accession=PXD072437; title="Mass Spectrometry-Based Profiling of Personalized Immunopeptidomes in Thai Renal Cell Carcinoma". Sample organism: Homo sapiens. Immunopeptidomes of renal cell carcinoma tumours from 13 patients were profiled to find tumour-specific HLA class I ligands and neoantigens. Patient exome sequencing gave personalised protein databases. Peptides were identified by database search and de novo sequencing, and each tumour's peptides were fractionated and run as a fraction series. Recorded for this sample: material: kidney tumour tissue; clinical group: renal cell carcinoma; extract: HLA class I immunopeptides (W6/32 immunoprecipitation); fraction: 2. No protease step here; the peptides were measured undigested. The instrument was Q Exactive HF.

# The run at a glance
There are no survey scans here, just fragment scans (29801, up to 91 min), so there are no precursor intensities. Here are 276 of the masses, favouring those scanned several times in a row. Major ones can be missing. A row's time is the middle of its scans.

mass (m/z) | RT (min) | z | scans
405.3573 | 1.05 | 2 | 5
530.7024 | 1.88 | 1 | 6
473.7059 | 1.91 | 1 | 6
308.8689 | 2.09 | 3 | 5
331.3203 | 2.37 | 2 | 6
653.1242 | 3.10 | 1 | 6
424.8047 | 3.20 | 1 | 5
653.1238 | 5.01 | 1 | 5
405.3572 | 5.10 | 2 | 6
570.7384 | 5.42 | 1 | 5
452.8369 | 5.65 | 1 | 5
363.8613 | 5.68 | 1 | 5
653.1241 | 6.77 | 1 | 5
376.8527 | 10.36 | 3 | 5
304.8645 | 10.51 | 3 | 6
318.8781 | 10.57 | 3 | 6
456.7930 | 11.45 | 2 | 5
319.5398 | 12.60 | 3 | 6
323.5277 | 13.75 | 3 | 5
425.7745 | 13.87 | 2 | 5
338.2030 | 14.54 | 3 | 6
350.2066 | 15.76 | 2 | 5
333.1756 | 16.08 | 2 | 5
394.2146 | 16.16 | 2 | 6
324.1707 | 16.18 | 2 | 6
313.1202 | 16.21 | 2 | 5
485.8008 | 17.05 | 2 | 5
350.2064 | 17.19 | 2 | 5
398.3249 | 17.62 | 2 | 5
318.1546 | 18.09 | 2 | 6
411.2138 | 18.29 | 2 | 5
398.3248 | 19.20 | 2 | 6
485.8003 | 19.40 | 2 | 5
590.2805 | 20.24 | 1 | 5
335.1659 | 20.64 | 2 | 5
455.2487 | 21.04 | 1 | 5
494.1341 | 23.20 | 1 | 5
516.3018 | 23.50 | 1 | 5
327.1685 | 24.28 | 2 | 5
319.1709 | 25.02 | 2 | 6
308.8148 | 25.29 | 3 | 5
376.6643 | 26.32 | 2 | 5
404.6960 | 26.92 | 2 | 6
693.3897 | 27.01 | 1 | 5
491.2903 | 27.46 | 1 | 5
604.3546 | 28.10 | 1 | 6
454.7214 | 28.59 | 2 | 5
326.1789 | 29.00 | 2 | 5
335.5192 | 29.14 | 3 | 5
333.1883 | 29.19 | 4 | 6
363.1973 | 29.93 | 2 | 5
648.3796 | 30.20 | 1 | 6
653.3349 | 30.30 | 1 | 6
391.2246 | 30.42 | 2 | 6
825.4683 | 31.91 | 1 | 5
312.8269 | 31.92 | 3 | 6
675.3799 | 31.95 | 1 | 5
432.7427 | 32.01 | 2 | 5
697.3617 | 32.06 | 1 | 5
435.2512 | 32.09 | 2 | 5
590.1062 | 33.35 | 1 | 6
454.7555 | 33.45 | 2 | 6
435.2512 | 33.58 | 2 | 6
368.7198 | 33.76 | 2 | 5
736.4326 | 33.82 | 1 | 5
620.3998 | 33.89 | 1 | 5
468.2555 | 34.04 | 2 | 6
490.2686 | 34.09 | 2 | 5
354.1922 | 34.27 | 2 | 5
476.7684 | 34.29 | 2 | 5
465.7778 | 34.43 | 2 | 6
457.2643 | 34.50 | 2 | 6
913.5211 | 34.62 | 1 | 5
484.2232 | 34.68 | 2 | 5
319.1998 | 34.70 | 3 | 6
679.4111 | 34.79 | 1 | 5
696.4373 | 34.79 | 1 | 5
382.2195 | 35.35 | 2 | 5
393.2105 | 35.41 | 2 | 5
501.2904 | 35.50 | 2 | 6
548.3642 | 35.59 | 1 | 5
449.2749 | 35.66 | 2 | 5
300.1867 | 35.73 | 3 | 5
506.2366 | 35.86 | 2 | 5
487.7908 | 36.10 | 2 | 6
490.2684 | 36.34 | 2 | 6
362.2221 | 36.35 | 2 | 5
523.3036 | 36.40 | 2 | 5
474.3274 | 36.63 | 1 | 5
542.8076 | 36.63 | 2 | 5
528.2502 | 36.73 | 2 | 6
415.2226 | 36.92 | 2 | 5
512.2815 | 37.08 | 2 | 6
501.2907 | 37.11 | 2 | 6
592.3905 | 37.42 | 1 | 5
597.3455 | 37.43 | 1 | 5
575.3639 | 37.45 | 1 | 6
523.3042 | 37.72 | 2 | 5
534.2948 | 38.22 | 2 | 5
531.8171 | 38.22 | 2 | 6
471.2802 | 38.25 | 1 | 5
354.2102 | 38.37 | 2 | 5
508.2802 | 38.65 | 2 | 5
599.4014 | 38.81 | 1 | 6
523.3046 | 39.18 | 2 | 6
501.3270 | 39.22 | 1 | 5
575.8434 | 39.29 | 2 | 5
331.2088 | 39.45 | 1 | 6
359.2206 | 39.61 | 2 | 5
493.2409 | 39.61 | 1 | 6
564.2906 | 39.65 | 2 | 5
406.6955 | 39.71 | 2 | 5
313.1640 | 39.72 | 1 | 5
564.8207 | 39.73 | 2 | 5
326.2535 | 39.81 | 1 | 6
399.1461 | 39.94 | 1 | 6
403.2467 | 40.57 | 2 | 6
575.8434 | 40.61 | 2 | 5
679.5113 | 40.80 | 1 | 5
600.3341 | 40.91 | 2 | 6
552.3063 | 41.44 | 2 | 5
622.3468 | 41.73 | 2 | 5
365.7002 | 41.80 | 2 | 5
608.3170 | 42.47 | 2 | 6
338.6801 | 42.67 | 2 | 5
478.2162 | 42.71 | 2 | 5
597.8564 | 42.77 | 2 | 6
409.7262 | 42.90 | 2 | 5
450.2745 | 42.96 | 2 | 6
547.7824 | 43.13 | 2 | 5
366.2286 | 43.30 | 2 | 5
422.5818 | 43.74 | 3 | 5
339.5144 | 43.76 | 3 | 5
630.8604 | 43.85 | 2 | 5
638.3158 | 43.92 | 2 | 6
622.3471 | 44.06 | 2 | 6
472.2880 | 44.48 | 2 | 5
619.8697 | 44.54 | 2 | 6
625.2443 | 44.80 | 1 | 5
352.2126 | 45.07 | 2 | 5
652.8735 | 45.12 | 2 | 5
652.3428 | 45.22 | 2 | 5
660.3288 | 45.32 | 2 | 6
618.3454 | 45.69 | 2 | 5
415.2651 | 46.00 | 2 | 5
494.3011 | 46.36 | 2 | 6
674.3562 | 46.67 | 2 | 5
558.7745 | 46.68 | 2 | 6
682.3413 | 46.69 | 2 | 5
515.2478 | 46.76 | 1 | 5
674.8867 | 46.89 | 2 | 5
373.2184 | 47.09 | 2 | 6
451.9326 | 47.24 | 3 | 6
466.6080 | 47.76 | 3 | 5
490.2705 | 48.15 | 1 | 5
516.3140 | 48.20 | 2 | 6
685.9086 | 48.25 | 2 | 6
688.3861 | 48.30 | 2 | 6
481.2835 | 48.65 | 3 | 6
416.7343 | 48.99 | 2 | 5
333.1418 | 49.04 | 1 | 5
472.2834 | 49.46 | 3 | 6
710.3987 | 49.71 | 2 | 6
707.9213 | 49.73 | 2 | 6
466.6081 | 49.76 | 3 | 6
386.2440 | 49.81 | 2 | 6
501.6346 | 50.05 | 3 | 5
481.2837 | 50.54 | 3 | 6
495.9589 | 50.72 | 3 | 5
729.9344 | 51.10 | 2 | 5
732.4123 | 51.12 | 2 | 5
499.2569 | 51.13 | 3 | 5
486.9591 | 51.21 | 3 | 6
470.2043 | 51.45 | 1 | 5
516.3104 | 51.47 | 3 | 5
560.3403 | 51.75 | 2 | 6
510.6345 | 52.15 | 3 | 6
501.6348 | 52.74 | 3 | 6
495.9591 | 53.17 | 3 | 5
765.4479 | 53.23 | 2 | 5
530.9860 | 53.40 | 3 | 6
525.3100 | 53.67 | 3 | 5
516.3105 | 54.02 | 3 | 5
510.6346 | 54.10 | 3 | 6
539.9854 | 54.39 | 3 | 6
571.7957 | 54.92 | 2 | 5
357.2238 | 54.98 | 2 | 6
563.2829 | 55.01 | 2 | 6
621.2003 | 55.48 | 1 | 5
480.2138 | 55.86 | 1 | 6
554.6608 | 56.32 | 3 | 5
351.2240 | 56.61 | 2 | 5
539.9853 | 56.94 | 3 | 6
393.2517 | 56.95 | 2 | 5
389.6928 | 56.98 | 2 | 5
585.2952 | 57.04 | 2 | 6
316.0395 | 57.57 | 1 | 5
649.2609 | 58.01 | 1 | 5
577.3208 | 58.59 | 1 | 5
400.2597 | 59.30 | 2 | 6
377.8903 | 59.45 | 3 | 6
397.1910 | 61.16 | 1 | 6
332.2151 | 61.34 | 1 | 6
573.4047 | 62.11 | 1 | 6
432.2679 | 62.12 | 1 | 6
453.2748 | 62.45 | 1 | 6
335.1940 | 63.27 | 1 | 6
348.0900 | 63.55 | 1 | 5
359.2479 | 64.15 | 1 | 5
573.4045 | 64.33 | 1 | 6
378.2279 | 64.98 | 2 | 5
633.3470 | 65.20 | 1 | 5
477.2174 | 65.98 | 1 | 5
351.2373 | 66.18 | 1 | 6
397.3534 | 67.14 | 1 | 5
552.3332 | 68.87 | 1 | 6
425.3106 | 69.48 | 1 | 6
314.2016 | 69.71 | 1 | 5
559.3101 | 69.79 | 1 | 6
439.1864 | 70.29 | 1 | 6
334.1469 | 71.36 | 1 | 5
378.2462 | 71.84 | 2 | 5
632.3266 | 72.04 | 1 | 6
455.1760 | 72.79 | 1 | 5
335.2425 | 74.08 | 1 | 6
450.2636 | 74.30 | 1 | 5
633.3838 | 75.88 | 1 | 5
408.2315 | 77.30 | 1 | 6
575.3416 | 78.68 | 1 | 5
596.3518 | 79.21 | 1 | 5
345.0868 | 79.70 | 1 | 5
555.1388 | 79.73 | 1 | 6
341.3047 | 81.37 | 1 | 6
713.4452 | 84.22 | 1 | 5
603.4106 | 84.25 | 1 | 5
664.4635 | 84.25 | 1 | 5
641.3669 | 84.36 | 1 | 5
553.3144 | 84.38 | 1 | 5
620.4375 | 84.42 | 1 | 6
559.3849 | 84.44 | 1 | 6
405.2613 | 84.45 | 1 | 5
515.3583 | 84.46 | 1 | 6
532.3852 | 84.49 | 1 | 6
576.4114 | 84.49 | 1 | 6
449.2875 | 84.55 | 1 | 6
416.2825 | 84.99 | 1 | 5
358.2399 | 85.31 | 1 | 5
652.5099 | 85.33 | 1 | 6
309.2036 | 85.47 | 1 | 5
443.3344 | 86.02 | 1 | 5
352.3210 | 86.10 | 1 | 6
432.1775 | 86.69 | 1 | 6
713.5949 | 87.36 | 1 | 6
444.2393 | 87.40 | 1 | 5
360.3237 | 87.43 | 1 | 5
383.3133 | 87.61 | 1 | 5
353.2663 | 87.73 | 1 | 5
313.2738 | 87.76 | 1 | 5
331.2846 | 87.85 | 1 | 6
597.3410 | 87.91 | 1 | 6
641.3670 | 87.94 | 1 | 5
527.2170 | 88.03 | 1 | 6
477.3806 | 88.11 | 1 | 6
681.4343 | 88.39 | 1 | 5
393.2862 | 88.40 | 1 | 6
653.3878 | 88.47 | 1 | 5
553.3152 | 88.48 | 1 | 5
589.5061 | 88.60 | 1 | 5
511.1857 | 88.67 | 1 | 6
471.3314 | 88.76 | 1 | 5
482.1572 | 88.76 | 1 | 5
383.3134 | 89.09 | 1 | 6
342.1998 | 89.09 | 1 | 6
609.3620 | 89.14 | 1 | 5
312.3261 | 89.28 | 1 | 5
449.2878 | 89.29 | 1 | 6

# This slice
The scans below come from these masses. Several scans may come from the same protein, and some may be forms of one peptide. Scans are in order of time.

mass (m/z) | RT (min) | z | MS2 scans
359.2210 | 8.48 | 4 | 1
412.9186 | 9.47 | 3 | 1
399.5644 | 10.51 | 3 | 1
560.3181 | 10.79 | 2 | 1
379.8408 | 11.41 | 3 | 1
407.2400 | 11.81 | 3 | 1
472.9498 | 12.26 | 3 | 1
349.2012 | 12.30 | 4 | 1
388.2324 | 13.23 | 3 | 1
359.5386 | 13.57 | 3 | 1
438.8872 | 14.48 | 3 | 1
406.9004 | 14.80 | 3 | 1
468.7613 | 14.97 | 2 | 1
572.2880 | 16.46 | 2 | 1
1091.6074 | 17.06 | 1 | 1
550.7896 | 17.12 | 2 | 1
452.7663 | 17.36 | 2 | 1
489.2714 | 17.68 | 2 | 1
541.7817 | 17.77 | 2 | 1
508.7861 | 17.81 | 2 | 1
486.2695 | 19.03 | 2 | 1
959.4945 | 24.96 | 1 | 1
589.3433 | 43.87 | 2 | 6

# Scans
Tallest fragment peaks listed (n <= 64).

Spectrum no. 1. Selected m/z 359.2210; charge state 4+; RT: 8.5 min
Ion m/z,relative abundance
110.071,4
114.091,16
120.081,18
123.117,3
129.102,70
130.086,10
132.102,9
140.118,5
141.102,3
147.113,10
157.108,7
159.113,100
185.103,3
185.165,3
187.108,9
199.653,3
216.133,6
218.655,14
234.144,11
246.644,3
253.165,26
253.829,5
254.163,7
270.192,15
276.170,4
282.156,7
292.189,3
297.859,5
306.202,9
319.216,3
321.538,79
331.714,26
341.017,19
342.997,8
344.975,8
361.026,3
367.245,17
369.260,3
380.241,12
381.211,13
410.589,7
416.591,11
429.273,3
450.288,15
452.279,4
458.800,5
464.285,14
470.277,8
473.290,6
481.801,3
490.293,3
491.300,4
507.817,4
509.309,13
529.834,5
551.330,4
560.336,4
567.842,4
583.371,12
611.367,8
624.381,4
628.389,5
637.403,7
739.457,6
Labelled peaks: y1 +K at 147.113, y2 +S at 234.144, y3 +F at 381.211, y4 +K at 509.309, y5 +K at 637.403, y9^2 at 567.842, y10^2 +I at 624.381, y10^3 at 416.591, b2 +SV at 187.108, y1-H2O at 129.102, y1-NH3 at 130.086, y2-H2O at 216.133, y4-H2O at 491.300, y4-NH3^2 at 246.644, a2 at 159.113, IRP internal at 367.245, VIR internal at 369.260, PPFK internal at 470.277, FKKF internal at 551.330, immonium F at 120.081
Hits:
  SVIRPPFKKFSK, probability 0.99
Source protein: Dynactin subunit 5 (DCTN5, Q9BTE1)

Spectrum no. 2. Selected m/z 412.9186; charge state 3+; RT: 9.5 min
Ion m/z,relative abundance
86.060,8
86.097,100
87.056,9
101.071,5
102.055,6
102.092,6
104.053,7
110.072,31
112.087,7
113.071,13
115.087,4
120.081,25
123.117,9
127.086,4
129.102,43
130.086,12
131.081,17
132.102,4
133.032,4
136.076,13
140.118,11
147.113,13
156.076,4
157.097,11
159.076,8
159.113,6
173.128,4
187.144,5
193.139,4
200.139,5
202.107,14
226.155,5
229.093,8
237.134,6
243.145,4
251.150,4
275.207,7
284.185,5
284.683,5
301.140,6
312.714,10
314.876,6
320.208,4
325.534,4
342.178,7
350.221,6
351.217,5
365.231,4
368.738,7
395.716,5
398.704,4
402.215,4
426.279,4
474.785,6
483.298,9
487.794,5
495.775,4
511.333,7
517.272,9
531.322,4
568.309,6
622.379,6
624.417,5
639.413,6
Labelled peaks: y1 +K at 147.113, y2 +K at 275.207, y4 +HV at 511.333, y5 +I at 624.417, y5^2 at 312.714, y7^2 +NL at 426.279, y8^2 +N at 483.298, b2 +GT at 159.076, y1-H2O at 129.102, y1-NH3 at 130.086, y8-NH3^2 at 474.785, y9-NH3^2 at 531.322, a2 at 131.081, INN internal at 342.178, IHV internal at 350.221, HVK internal at 365.231, immonium L/I at 86.097, immonium N at 87.056, immonium H at 110.072
Hits:
  GTINNLIHVKK, probability 0.99
Source protein: 5'-AMP-activated protein kinase subunit beta-2 (PRKAB2, O43741)

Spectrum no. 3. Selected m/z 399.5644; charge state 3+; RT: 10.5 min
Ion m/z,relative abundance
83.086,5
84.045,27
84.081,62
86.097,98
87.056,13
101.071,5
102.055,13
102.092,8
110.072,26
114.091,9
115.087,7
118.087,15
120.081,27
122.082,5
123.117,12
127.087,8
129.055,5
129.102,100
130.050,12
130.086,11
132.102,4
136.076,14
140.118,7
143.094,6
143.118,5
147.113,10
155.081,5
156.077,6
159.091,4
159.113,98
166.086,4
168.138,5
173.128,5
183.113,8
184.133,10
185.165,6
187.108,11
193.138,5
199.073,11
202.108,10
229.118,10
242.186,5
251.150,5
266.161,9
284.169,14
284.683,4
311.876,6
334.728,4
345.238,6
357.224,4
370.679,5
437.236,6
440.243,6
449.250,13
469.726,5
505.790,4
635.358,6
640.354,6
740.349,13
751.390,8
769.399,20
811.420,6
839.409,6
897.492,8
Labelled peaks: y1 +K at 147.113, y2 +H at 284.169, y5 +GWL at 640.354, y6 +E at 769.399, y7 +K at 897.492, y7^2 at 449.250, y8^2 +I at 505.790, b2 +SV at 187.108, y1-H2O at 129.102, y1-NH3 at 130.086, y2-H2O at 266.161, y6-H2O at 751.390, y7-H2O^2 at 440.243, a2 at 159.113, immonium E-H2O at 84.045, immonium K-NH3 at 84.081, immonium L/I at 86.097, immonium E at 102.055, immonium H at 110.072, immonium W at 159.091
Hits:
  SVIKEGWLHK, probability 0.99
Source protein: RAC-beta serine/threonine-protein kinase (AKT2, P31751)

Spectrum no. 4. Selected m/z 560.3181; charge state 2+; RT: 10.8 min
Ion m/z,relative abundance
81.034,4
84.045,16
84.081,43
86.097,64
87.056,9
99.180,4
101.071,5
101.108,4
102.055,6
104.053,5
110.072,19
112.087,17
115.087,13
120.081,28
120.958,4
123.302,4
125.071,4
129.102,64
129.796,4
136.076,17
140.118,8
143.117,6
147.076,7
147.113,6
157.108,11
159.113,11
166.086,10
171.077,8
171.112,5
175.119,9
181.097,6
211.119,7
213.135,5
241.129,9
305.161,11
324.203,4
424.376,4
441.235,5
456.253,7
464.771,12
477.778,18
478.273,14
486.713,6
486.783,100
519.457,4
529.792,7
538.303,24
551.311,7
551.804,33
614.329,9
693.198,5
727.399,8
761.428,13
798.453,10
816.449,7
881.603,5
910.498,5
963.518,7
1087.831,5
Labelled peaks: y1 +F at 166.086, y7 at 761.428, y9 +TT at 963.518, b4 at 456.253, b6 +GT at 614.329, b7 +L at 727.399, b8 +A at 798.453, b9^2 +R at 477.778, y2-NH3 at 305.161, b2-NH3 at 241.129, precursor-H2O^2 at 551.311, precursor-NH3^2 at 551.804, immonium L/I at 86.097, immonium R-NH3 at 112.087, immonium F at 120.081
Hits:
  RTTPGTLARF, probability 0.90
Source protein: Cleavage and polyadenylation specificity factor subunit 2 (CPSF2, Q9P2I0)

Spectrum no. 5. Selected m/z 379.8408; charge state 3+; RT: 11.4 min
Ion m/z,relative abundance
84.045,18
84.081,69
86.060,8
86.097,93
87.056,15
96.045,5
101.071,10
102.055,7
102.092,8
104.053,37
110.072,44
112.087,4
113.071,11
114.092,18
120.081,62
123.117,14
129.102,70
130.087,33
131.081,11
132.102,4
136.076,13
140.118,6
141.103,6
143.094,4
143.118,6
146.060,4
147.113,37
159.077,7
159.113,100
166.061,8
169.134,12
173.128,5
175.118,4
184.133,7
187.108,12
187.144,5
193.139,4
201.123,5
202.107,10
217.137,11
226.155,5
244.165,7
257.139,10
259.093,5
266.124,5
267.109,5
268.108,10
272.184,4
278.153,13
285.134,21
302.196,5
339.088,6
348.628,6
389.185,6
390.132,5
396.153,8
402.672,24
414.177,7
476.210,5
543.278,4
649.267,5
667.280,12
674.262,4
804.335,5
Labelled peaks: y1 +K at 147.113, y2 +M at 278.153, y5 +EEM at 667.280, y6 +H at 804.335, y6^2 at 402.672, y7^2 +F at 476.210, b2 +SV at 187.108, y1-H2O at 129.102, y1-NH3 at 130.087, y5-H2O at 649.267, a2 at 159.113, EEM internal at 390.132, HEE internal at 396.153, FHE internal at 414.177, immonium E-H2O at 84.045, immonium K-NH3 at 84.081, immonium E at 102.055, immonium M at 104.053, immonium H at 110.072, immonium F at 120.081
Hits:
  SVFHEEMMK, probability 0.99
Source protein: Tubby-related protein 3 (TULP3, O75386)

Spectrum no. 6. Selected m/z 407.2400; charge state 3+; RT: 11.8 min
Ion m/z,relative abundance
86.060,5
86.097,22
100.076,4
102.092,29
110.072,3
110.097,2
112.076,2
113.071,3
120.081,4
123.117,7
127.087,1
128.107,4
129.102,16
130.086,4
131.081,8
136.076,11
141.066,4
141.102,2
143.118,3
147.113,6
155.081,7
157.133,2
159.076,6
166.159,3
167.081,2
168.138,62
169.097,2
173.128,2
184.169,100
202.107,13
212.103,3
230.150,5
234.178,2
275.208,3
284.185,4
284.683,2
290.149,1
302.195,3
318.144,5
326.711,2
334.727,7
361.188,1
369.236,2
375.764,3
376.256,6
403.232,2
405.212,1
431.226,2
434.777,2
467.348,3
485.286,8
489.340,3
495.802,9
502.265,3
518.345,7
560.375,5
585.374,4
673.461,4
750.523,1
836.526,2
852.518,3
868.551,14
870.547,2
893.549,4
Labelled peaks: y1 +K at 147.113, y2 +K at 275.208, y3 +T at 376.256, y4 +I at 489.340, y5 +A at 560.375, y6 +L at 673.461, y7 +Y at 836.526, y8 +G at 893.549, y9^2 +P at 495.802, b2 +AS at 159.076, y1-H2O at 129.102, y1-NH3 at 130.086, b2-H2O at 141.066, b3-H2O at 212.103, a2 at 131.081, PGY internal at 318.144, GYLA internal at 405.212, PGYL internal at 431.226, PGYLA internal at 502.265, immonium L/I at 86.097, immonium Y at 136.076
Hits:
  ASAPGYLAITKK, probability 0.99
Source protein: Carboxypeptidase E (CPE, P16870)

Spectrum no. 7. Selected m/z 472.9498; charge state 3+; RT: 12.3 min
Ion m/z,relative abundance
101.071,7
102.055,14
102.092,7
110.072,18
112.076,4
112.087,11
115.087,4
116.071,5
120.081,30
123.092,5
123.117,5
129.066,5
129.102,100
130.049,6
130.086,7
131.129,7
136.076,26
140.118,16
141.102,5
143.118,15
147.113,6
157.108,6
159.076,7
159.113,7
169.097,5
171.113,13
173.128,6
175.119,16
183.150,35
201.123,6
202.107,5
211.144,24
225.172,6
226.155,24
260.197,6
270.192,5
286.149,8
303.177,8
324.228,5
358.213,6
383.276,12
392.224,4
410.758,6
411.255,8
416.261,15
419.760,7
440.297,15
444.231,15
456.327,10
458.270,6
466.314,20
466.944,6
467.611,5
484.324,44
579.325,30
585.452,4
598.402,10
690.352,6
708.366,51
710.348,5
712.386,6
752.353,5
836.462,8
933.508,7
Labelled peaks: y1 +R at 175.119, y2 +Q at 303.177, y3 +L at 416.261, y4 +Y at 579.325, y5 +E at 708.366, y6 +K at 836.462, y7 +P at 933.508, b2 +RI at 270.192, b3 +L at 383.276, b4 +T at 484.324, b7^2 +PKE at 419.760, y1-H2O at 157.108, y2-NH3 at 286.149, y5-H2O at 690.352, b4-H2O at 466.314, b7-H2O^2 at 410.758, a4 at 456.327, precursor-H2O^3 at 466.944, immonium Q at 101.071, immonium E at 102.055, immonium R-NH3 at 112.087, immonium Y at 136.076
Hits:
  RILTPKEYLQR, probability 0.99
Source protein: Retroelement silencing factor 1 (RESF1, Q9HCM1)

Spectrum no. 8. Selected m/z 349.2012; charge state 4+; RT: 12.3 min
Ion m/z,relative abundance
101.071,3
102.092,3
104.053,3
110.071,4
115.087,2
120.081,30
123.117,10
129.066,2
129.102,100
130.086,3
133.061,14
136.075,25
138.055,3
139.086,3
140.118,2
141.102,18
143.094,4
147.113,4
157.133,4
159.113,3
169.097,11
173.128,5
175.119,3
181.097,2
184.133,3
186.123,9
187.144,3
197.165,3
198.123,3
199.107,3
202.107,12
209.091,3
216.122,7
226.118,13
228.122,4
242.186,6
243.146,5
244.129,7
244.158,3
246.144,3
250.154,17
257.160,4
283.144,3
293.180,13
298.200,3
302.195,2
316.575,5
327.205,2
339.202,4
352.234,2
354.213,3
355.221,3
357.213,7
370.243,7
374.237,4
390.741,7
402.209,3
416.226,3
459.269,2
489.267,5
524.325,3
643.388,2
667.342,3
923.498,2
Labelled peaks: y1 +N at 133.061, y2 +L at 246.144, y3 +K at 374.237, y4 +D at 489.267, b2 +PA at 169.097, b3 +G at 226.118, b4 +K at 354.213, b6^2 +LK at 298.200, y3-NH3 at 357.213, a2 at 141.102, a3 at 198.123, AGK internal at 257.160, AGKL internal at 370.243, immonium F at 120.081, immonium Y at 136.075
Hits:
  PAGKLKYFDKLN, probability 0.99
Source protein: Peroxiredoxin-4 (PRDX4, Q13162)

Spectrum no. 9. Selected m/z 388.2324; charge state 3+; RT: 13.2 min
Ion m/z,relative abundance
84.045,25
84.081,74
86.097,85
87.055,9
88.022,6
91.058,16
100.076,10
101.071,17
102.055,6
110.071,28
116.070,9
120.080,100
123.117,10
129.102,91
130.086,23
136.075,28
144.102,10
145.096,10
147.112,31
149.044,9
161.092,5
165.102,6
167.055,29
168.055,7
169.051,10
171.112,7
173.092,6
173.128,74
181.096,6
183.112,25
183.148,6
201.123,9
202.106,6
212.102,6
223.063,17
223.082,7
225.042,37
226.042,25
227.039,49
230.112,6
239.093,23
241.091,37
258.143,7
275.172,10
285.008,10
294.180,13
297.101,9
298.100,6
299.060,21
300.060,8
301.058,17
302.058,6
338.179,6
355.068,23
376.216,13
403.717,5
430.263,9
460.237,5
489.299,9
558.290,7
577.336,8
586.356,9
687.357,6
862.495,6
Labelled peaks: y1 +K at 147.112, y2 +Q at 275.172, y3 +T at 376.216, y4 +L at 489.299, y5 +P at 586.356, b4 at 430.263, b5 +F at 577.336, y1-H2O at 129.102, y1-NH3 at 130.086, y2-NH3 at 258.143, a2 at 161.092, immonium Q-NH3 at 84.045, immonium K-NH3 at 84.081, immonium L/I at 86.097, immonium Q at 101.071, immonium F at 120.080
Hits:
  STKIFPLTQK, probability 0.99
Source protein: Retroelement silencing factor 1 (RESF1, Q9HCM1)

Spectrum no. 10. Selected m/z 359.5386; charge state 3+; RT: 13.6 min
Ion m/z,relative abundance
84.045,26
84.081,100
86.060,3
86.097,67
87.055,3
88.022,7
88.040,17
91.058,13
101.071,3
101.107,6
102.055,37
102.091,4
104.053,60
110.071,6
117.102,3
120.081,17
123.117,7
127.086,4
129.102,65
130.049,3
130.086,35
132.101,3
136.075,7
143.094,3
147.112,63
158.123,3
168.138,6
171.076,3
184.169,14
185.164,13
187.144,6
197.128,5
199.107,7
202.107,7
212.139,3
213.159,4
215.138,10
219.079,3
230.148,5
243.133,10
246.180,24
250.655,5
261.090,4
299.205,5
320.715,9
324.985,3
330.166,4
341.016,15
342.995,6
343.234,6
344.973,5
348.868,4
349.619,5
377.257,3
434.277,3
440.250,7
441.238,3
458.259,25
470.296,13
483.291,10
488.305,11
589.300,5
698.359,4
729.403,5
Labelled peaks: y1 +K at 147.112, y2 +V at 246.180, y4 +EL at 488.305, b2 +KT at 230.148, b3 +I at 343.234, b4 +D at 458.259, b5 +M at 589.300, y1-H2O at 129.102, y1-NH3 at 130.086, y4-H2O at 470.296, b2-H2O at 212.139, b4-H2O at 440.250, a1 at 101.107, TID internal at 330.166, immonium E-H2O at 84.045, immonium K-NH3 at 84.081, immonium L/I at 86.097, immonium D at 88.040, immonium E at 102.055, immonium M at 104.053
Hits:
  KTIDMELVK, probability 0.99
Source protein: Transforming growth factor beta-1 proprotein (TGFB1, P01137)

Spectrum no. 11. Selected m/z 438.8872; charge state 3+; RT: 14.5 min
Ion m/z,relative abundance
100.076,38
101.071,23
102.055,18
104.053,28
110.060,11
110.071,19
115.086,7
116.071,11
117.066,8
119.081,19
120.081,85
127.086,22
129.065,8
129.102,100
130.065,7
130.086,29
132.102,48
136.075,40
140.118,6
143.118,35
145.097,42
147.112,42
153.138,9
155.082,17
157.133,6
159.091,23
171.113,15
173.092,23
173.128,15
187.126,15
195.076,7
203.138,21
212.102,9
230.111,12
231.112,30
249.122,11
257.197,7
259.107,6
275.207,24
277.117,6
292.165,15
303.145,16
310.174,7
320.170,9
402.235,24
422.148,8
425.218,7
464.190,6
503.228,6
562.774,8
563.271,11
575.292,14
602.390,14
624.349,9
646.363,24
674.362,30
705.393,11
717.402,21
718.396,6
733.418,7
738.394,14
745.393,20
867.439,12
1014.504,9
Labelled peaks: y1 +K at 147.112, y2 +K at 275.207, y4 +WY at 624.349, y5 +N at 738.394, y6 +E at 867.439, y7 +F at 1014.504, b2 +AT at 173.092, y1-H2O at 129.102, y1-NH3 at 130.086, y2-H2O at 257.197, y6-H2O^2 at 425.218, y8-H2O^2 at 562.774, y8-NH3^2 at 563.271, b2-H2O at 155.082, a2 at 145.097, NWY internal at 464.190, immonium Q at 101.071, immonium E at 102.055, immonium F at 120.081, immonium Y at 136.075, immonium W at 159.091
Hits:
  ATQFENWYKK, probability 0.99
Source protein: Beta-glucuronidase (GUSB, P08236)

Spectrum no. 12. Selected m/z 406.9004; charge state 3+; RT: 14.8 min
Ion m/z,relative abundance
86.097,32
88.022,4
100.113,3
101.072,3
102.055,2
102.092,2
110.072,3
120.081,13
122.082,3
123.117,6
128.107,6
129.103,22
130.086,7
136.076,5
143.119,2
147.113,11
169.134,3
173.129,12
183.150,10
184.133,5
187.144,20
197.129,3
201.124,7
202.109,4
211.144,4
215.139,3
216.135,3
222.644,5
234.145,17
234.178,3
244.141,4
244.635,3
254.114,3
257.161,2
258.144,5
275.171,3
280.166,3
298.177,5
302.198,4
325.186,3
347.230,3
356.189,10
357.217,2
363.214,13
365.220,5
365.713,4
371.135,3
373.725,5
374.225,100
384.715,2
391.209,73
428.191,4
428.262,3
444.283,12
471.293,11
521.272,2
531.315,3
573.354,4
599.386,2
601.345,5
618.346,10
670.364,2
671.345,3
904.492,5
Labelled peaks: y1 +K at 147.113, y2 +S at 234.145, y3 +I at 347.230, y4 +P at 444.283, y4^2 at 222.644, y5 +S at 531.315, y6 +S at 618.346, b2 +RS at 244.141, b3 +F at 391.209, b4^2 +P at 244.635, b5 +L at 601.345, y1-H2O at 129.103, y1-NH3 at 130.086, y2-H2O at 216.135, y7-H2O^2 at 357.217, b6-H2O at 670.364, a3 at 363.214, a5 at 573.354, LS-CO internal at 173.129, PL-CO internal at 183.150, LS internal at 201.124, PL internal at 211.144, PLS-H2O internal at 280.166, PLS internal at 298.177, immonium L/I at 86.097, immonium F at 120.081
Hits:
  RSFPLSSPISK, probability 0.99
Source protein: Midasin (MDN1, Q9NU22)

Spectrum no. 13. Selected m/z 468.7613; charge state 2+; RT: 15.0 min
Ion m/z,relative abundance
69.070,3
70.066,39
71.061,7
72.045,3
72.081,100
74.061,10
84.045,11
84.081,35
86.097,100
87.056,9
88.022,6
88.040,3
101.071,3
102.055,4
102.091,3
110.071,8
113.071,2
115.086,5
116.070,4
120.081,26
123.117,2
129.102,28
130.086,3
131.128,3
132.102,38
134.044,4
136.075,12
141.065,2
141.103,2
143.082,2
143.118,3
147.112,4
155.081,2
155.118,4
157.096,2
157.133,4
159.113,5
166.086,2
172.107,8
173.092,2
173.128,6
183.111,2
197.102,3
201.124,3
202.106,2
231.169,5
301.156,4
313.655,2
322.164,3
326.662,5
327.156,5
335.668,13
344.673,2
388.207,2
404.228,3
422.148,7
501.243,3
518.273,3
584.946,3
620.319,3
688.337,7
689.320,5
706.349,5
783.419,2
Labelled peaks: y1 +L at 132.102, y2 +V at 231.169, b4 at 404.228, b5 +N at 518.273, b7 +TS at 706.349, b2-NH3 at 183.111, b5-NH3 at 501.243, b6-H2O^2 at 301.156, b7-H2O at 688.337, b7-NH3 at 689.320, b7-H2O^2 at 344.673, immonium V at 72.081, immonium T at 74.061, immonium K-NH3 at 84.081, immonium L/I at 86.097, immonium N at 87.056, immonium F at 120.081
Hits:
  KAFGNTSVL, probability 0.95
Source protein: Zinc finger protein 684 (ZNF684, Q5T5D7)

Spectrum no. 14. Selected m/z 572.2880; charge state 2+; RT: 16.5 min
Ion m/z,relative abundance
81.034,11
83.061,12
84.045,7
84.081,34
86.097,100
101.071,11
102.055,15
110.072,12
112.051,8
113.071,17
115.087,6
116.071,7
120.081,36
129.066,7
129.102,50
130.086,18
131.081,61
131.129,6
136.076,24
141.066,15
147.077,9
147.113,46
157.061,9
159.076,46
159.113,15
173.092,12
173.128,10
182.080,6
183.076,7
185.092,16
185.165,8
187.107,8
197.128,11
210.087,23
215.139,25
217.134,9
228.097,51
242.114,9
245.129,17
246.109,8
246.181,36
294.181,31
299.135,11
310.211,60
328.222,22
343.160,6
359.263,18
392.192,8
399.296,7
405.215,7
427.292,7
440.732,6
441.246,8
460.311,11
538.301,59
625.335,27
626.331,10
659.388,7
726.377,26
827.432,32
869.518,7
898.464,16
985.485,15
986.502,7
Labelled peaks: y1 +K at 147.113, y2 +F at 294.181, y3 +F at 441.246, y4 +P at 538.301, y5 +S at 625.335, y6 +T at 726.377, y7 +T at 827.432, y8 +A at 898.464, y9 +S at 985.485, b2 +AS at 159.076, b3 +S at 246.109, y1-H2O at 129.102, y1-NH3 at 130.086, y7-H2O^2 at 405.215, y8-H2O^2 at 440.732, b2-H2O at 141.066, b3-H2O at 228.097, b4-H2O at 299.135, a2 at 131.081, AT internal at 173.092, SP internal at 185.092, PF-CO internal at 217.134, PF internal at 245.129, immonium K-NH3 at 84.081, immonium F at 120.081
Hits:
  ASSATTSPFFK, probability 0.99
Source protein: Protein numb homolog (NUMB, P49757)

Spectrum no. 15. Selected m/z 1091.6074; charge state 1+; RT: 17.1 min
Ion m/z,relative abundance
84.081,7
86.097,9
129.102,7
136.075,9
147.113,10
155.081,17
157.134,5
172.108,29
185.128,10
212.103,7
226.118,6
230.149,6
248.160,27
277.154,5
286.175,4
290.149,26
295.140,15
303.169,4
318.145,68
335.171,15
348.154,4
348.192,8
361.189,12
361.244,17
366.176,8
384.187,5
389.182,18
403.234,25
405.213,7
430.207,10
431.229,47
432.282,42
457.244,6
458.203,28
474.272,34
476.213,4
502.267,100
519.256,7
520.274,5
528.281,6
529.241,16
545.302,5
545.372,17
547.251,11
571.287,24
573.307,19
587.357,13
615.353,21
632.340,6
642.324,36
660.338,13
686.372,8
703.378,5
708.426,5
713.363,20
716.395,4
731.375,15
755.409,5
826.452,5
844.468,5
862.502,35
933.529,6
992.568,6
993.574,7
Compared with scan 6, this peptide measures about 128.10 Da lighter. Recurring here: that scan's y1. Shifted by that mass: that scan's y3 to 248.160 (y2 here), y4 to 361.244 (y3 here), y5 to 432.282 (y4 here), y6 to 545.372 (y5 here), y7 to 708.426 (y6 here).
Labelled peaks: y1 +K at 147.113, y2 +T at 248.160, y3 +I at 361.244, y4 +A at 432.282, y5 +L at 545.372, y6 +Y at 708.426, y8 +PG at 862.502, y9 +A at 933.529, b5 at 384.187, b6 +Y at 547.251, b7 +L at 660.338, b8 +A at 731.375, y1-H2O at 129.102, y2-H2O at 230.149, b5-H2O at 366.176, b6-H2O at 529.241, b7-H2O at 642.324, b8-H2O at 713.363, b9-H2O at 826.452, a6 at 519.256, a7 at 632.340, a8 at 703.378, APG internal at 226.118, AIT internal at 286.175, PGY internal at 318.145, YLA internal at 348.192, APGY internal at 389.182, GYLA internal at 405.213, PGYL internal at 431.229, PGYLA internal at 502.267, PGYLAI internal at 615.353, immonium K-NH3 at 84.081, immonium L/I at 86.097, immonium Y at 136.075
Hits:
  ASAPGYLAITK, probability 0.99
Source protein: Carboxypeptidase E (CPE, P16870)

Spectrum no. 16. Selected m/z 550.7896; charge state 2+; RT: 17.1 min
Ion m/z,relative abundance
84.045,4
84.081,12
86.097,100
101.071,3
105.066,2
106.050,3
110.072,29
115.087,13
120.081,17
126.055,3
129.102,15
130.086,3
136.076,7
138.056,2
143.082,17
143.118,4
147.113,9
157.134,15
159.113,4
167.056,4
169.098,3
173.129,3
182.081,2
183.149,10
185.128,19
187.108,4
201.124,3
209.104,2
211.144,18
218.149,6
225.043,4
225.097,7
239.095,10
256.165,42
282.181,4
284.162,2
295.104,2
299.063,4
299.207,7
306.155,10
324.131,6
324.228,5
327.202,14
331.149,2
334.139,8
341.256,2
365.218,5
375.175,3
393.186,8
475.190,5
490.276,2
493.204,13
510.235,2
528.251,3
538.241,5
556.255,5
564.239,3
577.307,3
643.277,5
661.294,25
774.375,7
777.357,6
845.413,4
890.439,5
Labelled peaks: y1 +S at 106.050, y4 +HSY at 493.204, y5 +A at 564.239, y6 +P at 661.294, y6^2 at 331.149, y7 +L at 774.375, y8 +A at 845.413, b2 +AA at 143.082, b3 +L at 256.165, b4 +A at 327.202, y4-H2O at 475.190, y6-H2O at 643.277, a2 at 115.087, a4 at 299.207, AL-CO internal at 157.134, PA internal at 169.098, LP-CO internal at 183.149, AL internal at 185.128, AH internal at 209.104, LP internal at 211.144, HS internal at 225.097, ALP internal at 282.181, PAH internal at 306.155, PAHS internal at 393.186, PAHSY internal at 556.255, immonium L/I at 86.097, immonium H at 110.072, immonium Y at 136.076
Hits:
  AALALPAHSYS, probability 0.90
Source protein: Vitronectin (VTN, P04004)

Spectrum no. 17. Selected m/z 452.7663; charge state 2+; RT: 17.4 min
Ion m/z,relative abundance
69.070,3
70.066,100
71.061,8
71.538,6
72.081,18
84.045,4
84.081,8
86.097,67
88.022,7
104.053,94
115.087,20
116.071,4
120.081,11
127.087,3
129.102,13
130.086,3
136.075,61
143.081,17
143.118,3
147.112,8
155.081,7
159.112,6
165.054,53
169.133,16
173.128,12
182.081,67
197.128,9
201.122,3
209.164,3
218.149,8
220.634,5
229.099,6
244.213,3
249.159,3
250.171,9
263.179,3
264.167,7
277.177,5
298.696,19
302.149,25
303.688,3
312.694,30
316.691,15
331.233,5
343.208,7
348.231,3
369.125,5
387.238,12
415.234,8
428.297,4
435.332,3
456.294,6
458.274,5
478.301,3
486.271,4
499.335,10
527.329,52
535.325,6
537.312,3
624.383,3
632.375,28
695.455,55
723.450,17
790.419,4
Labelled peaks: y1 +Y at 182.081, b3 +SVR at 343.208, b4 +L at 456.294, b5 +A at 527.329, b5^2 at 264.167, b6 +P at 624.383, b6^2 at 312.694, b7 +V at 723.450, b6-H2O^2 at 303.688, a2 at 159.112, a4 at 428.297, a5 at 499.335, a7 at 695.455, PV-CO internal at 169.133, PV internal at 197.128, immonium P at 70.066, immonium V at 72.081, immonium L/I at 86.097, immonium Y at 136.075
Hits:
  SVRLAPVY, probability 0.90
Source protein: Transforming growth factor-beta-induced protein ig-h3 (TGFBI, Q15582)

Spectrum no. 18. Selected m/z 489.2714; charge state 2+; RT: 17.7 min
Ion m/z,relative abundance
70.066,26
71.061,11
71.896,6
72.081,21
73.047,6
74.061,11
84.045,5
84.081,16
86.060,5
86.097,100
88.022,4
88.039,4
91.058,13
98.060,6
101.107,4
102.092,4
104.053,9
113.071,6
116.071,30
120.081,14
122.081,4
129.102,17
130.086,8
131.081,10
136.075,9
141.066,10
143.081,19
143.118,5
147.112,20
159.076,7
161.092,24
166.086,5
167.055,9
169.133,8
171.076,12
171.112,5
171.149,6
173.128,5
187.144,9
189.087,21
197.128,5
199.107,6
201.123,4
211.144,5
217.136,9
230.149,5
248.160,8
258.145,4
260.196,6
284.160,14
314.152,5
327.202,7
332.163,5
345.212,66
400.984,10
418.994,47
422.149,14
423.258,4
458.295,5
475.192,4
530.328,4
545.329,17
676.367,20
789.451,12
Labelled peaks: y1 +K at 147.112, y2 +T at 248.160, y3 +P at 345.212, y4 +L at 458.295, y5 +S at 545.329, y6 +M at 676.367, y7 +L at 789.451, b2 +ST at 189.087, y1-H2O at 129.102, y1-NH3 at 130.086, y2-H2O at 230.149, y3-H2O at 327.202, b2-H2O at 171.076, b3-H2O at 284.160, a2 at 161.092, PT-CO internal at 171.112, SL-CO internal at 173.128, PT internal at 199.107, SL internal at 201.123, LP internal at 211.144, LMS-H2O internal at 314.152, LMS internal at 332.163, immonium P at 70.066, immonium T at 74.061, immonium K-NH3 at 84.081, immonium L/I at 86.097, immonium K at 101.107, immonium M at 104.053
Hits:
  STLMSLPTK, probability 0.99
Source protein: Putative neutrophil cytosol factor 1C (NCF1C, A8MVU1) (or a close relative)

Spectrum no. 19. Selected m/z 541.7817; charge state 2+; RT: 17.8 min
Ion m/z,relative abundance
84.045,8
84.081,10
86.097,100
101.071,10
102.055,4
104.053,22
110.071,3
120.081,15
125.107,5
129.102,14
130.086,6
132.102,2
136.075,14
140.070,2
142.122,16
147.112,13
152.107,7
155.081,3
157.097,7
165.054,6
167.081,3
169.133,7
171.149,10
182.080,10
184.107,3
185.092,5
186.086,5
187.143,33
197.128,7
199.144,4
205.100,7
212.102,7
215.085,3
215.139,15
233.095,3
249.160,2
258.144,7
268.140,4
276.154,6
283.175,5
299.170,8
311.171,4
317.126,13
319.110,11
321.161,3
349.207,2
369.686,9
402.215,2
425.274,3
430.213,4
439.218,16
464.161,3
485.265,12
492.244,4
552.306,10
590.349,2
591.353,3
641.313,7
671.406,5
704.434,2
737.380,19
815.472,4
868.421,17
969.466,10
Labelled peaks: y1 +K at 147.112, y2 +E at 276.154, y3 +Y at 439.218, y4 +L at 552.306, y6 +GQ at 737.380, y7 +M at 868.421, y8 +T at 969.466, b2 +LT at 215.139, y1-H2O at 129.102, y1-NH3 at 130.086, y2-H2O at 258.144, y4-NH3^2 at 268.140, b2-H2O at 197.128, a2 at 187.143, GQ internal at 186.086, TM-CO internal at 205.100, TM-H2O internal at 215.085, TM internal at 233.095, GQL internal at 299.170, MGQ internal at 317.126, MGQL internal at 430.213, immonium E-H2O at 84.045, immonium K-NH3 at 84.081, immonium L/I at 86.097, immonium Q at 101.071, immonium E at 102.055, immonium M at 104.053, immonium Y at 136.075
Hits:
  LTMGQLYEK, probability 0.99
Source protein: Gamma-aminobutyric acid receptor-associated protein-like 2 (GABARAPL2, P60520)

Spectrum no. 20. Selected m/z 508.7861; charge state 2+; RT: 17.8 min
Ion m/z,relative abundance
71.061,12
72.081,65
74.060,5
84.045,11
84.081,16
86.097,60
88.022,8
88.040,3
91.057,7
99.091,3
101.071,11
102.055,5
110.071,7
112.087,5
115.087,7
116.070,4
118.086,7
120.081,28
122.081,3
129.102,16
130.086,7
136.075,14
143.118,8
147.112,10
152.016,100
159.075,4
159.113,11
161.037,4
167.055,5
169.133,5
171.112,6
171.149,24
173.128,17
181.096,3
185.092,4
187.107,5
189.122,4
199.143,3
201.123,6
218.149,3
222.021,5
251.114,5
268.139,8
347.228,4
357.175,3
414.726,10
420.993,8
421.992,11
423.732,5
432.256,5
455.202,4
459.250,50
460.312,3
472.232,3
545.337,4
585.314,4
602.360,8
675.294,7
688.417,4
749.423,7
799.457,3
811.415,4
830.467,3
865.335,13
Labelled peaks: y1 +V at 118.086, y2 +A at 189.122, y4 +SR at 432.256, y5 +L at 545.337, y6 +G at 602.360, y7 +F at 749.423, b2 +[-17.0265]-QR at 268.139, b4 +FG at 472.232, b5 +L at 585.314, b7^2 +SR at 414.726, y2-H2O at 171.112, b2-NH3 at 251.114, b4-NH3 at 455.202, b7-NH3 at 811.415, a1 at 84.045, immonium V at 72.081, immonium L/I at 86.097, immonium Q at 101.071, immonium R-NH3 at 112.087, immonium F at 120.081
Hits:
  [-17.0265]-QRFGLSRAV, probability 0.99
Source protein: Cytoplasmic 60S subunit biogenesis factor ZNF622 (ZNF622, Q969S3)

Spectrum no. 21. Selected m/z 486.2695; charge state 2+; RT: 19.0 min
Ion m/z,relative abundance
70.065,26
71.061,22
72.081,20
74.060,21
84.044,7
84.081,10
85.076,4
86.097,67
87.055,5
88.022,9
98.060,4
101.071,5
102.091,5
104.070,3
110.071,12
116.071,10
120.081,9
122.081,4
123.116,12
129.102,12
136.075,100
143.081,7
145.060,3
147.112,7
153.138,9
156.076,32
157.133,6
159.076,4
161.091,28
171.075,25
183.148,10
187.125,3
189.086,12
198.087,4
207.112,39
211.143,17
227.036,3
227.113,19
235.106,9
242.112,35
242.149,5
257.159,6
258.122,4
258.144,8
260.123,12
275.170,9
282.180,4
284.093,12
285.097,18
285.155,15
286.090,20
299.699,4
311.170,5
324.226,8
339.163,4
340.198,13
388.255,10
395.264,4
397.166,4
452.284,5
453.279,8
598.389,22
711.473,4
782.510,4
Labelled peaks: y1 +H at 156.076, y2 +A at 227.113, y3 +L at 340.198, y4 +I at 453.279, b2 +YA at 235.106, a2 at 207.112, NGL internal at 285.155, immonium L/I at 86.097, immonium N at 87.055, immonium H at 110.071, immonium Y at 136.075
Hits:
  YANGLILAH, probability 0.95
Source protein: Cysteine-rich motor neuron 1 protein (CRIM1, Q9NZV1)

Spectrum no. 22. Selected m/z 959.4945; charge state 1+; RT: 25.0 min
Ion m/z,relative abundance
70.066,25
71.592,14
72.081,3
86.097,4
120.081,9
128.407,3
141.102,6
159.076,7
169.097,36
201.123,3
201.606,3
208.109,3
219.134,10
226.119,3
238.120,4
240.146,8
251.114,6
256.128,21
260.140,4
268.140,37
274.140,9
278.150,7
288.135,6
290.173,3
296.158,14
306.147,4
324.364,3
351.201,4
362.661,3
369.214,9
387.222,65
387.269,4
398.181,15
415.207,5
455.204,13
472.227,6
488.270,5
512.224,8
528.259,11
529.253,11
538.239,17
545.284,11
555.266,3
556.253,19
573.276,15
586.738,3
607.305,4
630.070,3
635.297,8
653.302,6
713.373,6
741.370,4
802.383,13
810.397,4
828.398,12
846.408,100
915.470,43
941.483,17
Labelled peaks: y2 +SL at 219.134, y3 +A at 290.173, y4 +P at 387.222, y5 +T at 488.270, b2 +[-17.0265]-QR at 268.140, b3 +F at 415.207, b4 +G at 472.227, b5 +T at 573.276, b7 +PA at 741.370, b8 +S at 828.398, y2-H2O at 201.123, y4-H2O at 369.214, b4-NH3 at 455.204, b5-H2O at 555.266, b5-NH3 at 556.253, b6-NH3 at 653.302, a2 at 240.146, a5 at 545.284, a7 at 713.373, precursor-H2O at 941.483, PA-CO internal at 141.102, GT internal at 159.076, PA internal at 169.097, GTP-H2O internal at 238.120, GTP internal at 256.128, FGT-H2O internal at 288.135, FGT internal at 306.147, immonium P at 70.066, immonium L/I at 86.097, immonium F at 120.081
Hits:
  [-17.0265]-QRFGTPASL, probability 0.99
Source protein: FYN-binding protein 1 (FYB1, O15117)

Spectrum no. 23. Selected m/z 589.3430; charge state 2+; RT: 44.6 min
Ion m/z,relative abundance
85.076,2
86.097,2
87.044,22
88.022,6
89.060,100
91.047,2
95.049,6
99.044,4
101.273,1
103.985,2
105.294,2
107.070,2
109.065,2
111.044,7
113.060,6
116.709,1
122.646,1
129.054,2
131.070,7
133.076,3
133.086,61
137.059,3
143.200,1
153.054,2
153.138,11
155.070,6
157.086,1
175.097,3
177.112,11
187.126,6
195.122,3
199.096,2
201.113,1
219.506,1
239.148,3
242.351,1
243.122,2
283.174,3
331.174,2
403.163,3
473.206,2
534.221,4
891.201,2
Labelled peaks: nothing assigned
Hits: no peptide assigned

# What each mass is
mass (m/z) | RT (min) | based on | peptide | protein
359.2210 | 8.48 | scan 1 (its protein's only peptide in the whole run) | SVIRPPFKKFSK | DCTN5 (rests on one peptide)
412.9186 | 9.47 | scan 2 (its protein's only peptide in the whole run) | GTINNLIHVKK | PRKAB2 (rests on one peptide)
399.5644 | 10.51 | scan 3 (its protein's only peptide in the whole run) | SVIKEGWLHK | AKT2 (rests on one peptide)
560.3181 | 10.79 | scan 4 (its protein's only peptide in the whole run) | RTTPGTLARF | CPSF2 (rests on one peptide)
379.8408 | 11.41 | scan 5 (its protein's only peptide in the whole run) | SVFHEEMMK | TULP3 (rests on one peptide)
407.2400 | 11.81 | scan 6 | ASAPGYLAITKK | CPE
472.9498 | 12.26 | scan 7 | RILTPKEYLQR | RESF1
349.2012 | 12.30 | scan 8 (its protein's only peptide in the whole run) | PAGKLKYFDKLN | PRDX4 (rests on one peptide)
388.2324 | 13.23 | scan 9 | STKIFPLTQK | RESF1
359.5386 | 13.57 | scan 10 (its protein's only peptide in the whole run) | KTIDMELVK | TGFB1 (rests on one peptide)
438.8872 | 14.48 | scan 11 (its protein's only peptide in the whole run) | ATQFENWYKK | GUSB (rests on one peptide)
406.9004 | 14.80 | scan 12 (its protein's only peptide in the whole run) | RSFPLSSPISK | MDN1 (rests on one peptide)
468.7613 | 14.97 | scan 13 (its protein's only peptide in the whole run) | KAFGNTSVL | ZNF684 (rests on one peptide)
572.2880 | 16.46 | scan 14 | ASSATTSPFFK | NUMB
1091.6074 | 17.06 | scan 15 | ASAPGYLAITK | CPE
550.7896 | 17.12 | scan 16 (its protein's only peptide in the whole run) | AALALPAHSYS | VTN (rests on one peptide)
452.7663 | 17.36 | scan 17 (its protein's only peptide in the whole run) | SVRLAPVY | TGFBI (rests on one peptide)
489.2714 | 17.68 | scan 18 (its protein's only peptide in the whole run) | STLMSLPTK | NCF1C (or a close relative) (rests on one peptide)
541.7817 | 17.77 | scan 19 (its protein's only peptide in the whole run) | LTMGQLYEK | GABARAPL2 (rests on one peptide)
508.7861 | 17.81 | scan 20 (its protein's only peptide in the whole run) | [-17.0265]-QRFGLSRAV | ZNF622 (rests on one peptide)
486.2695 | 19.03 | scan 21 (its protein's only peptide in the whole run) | YANGLILAH | CRIM1 (rests on one peptide)
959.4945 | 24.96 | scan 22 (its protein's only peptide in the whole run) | [-17.0265]-QRFGTPASL | FYB1 (rests on one peptide)
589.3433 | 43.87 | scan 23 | not assigned | -

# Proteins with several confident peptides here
- Scans 6 and 15: 2 peptides of Carboxypeptidase E (CPE, P16870). These scans cover residues 423-434 of its 476 residues.
- Scans 7 and 9: 2 peptides of Retroelement silencing factor 1 (RESF1, Q9HCM1). These scans cover residues 828-837 and 1442-1452 of its 1747 residues.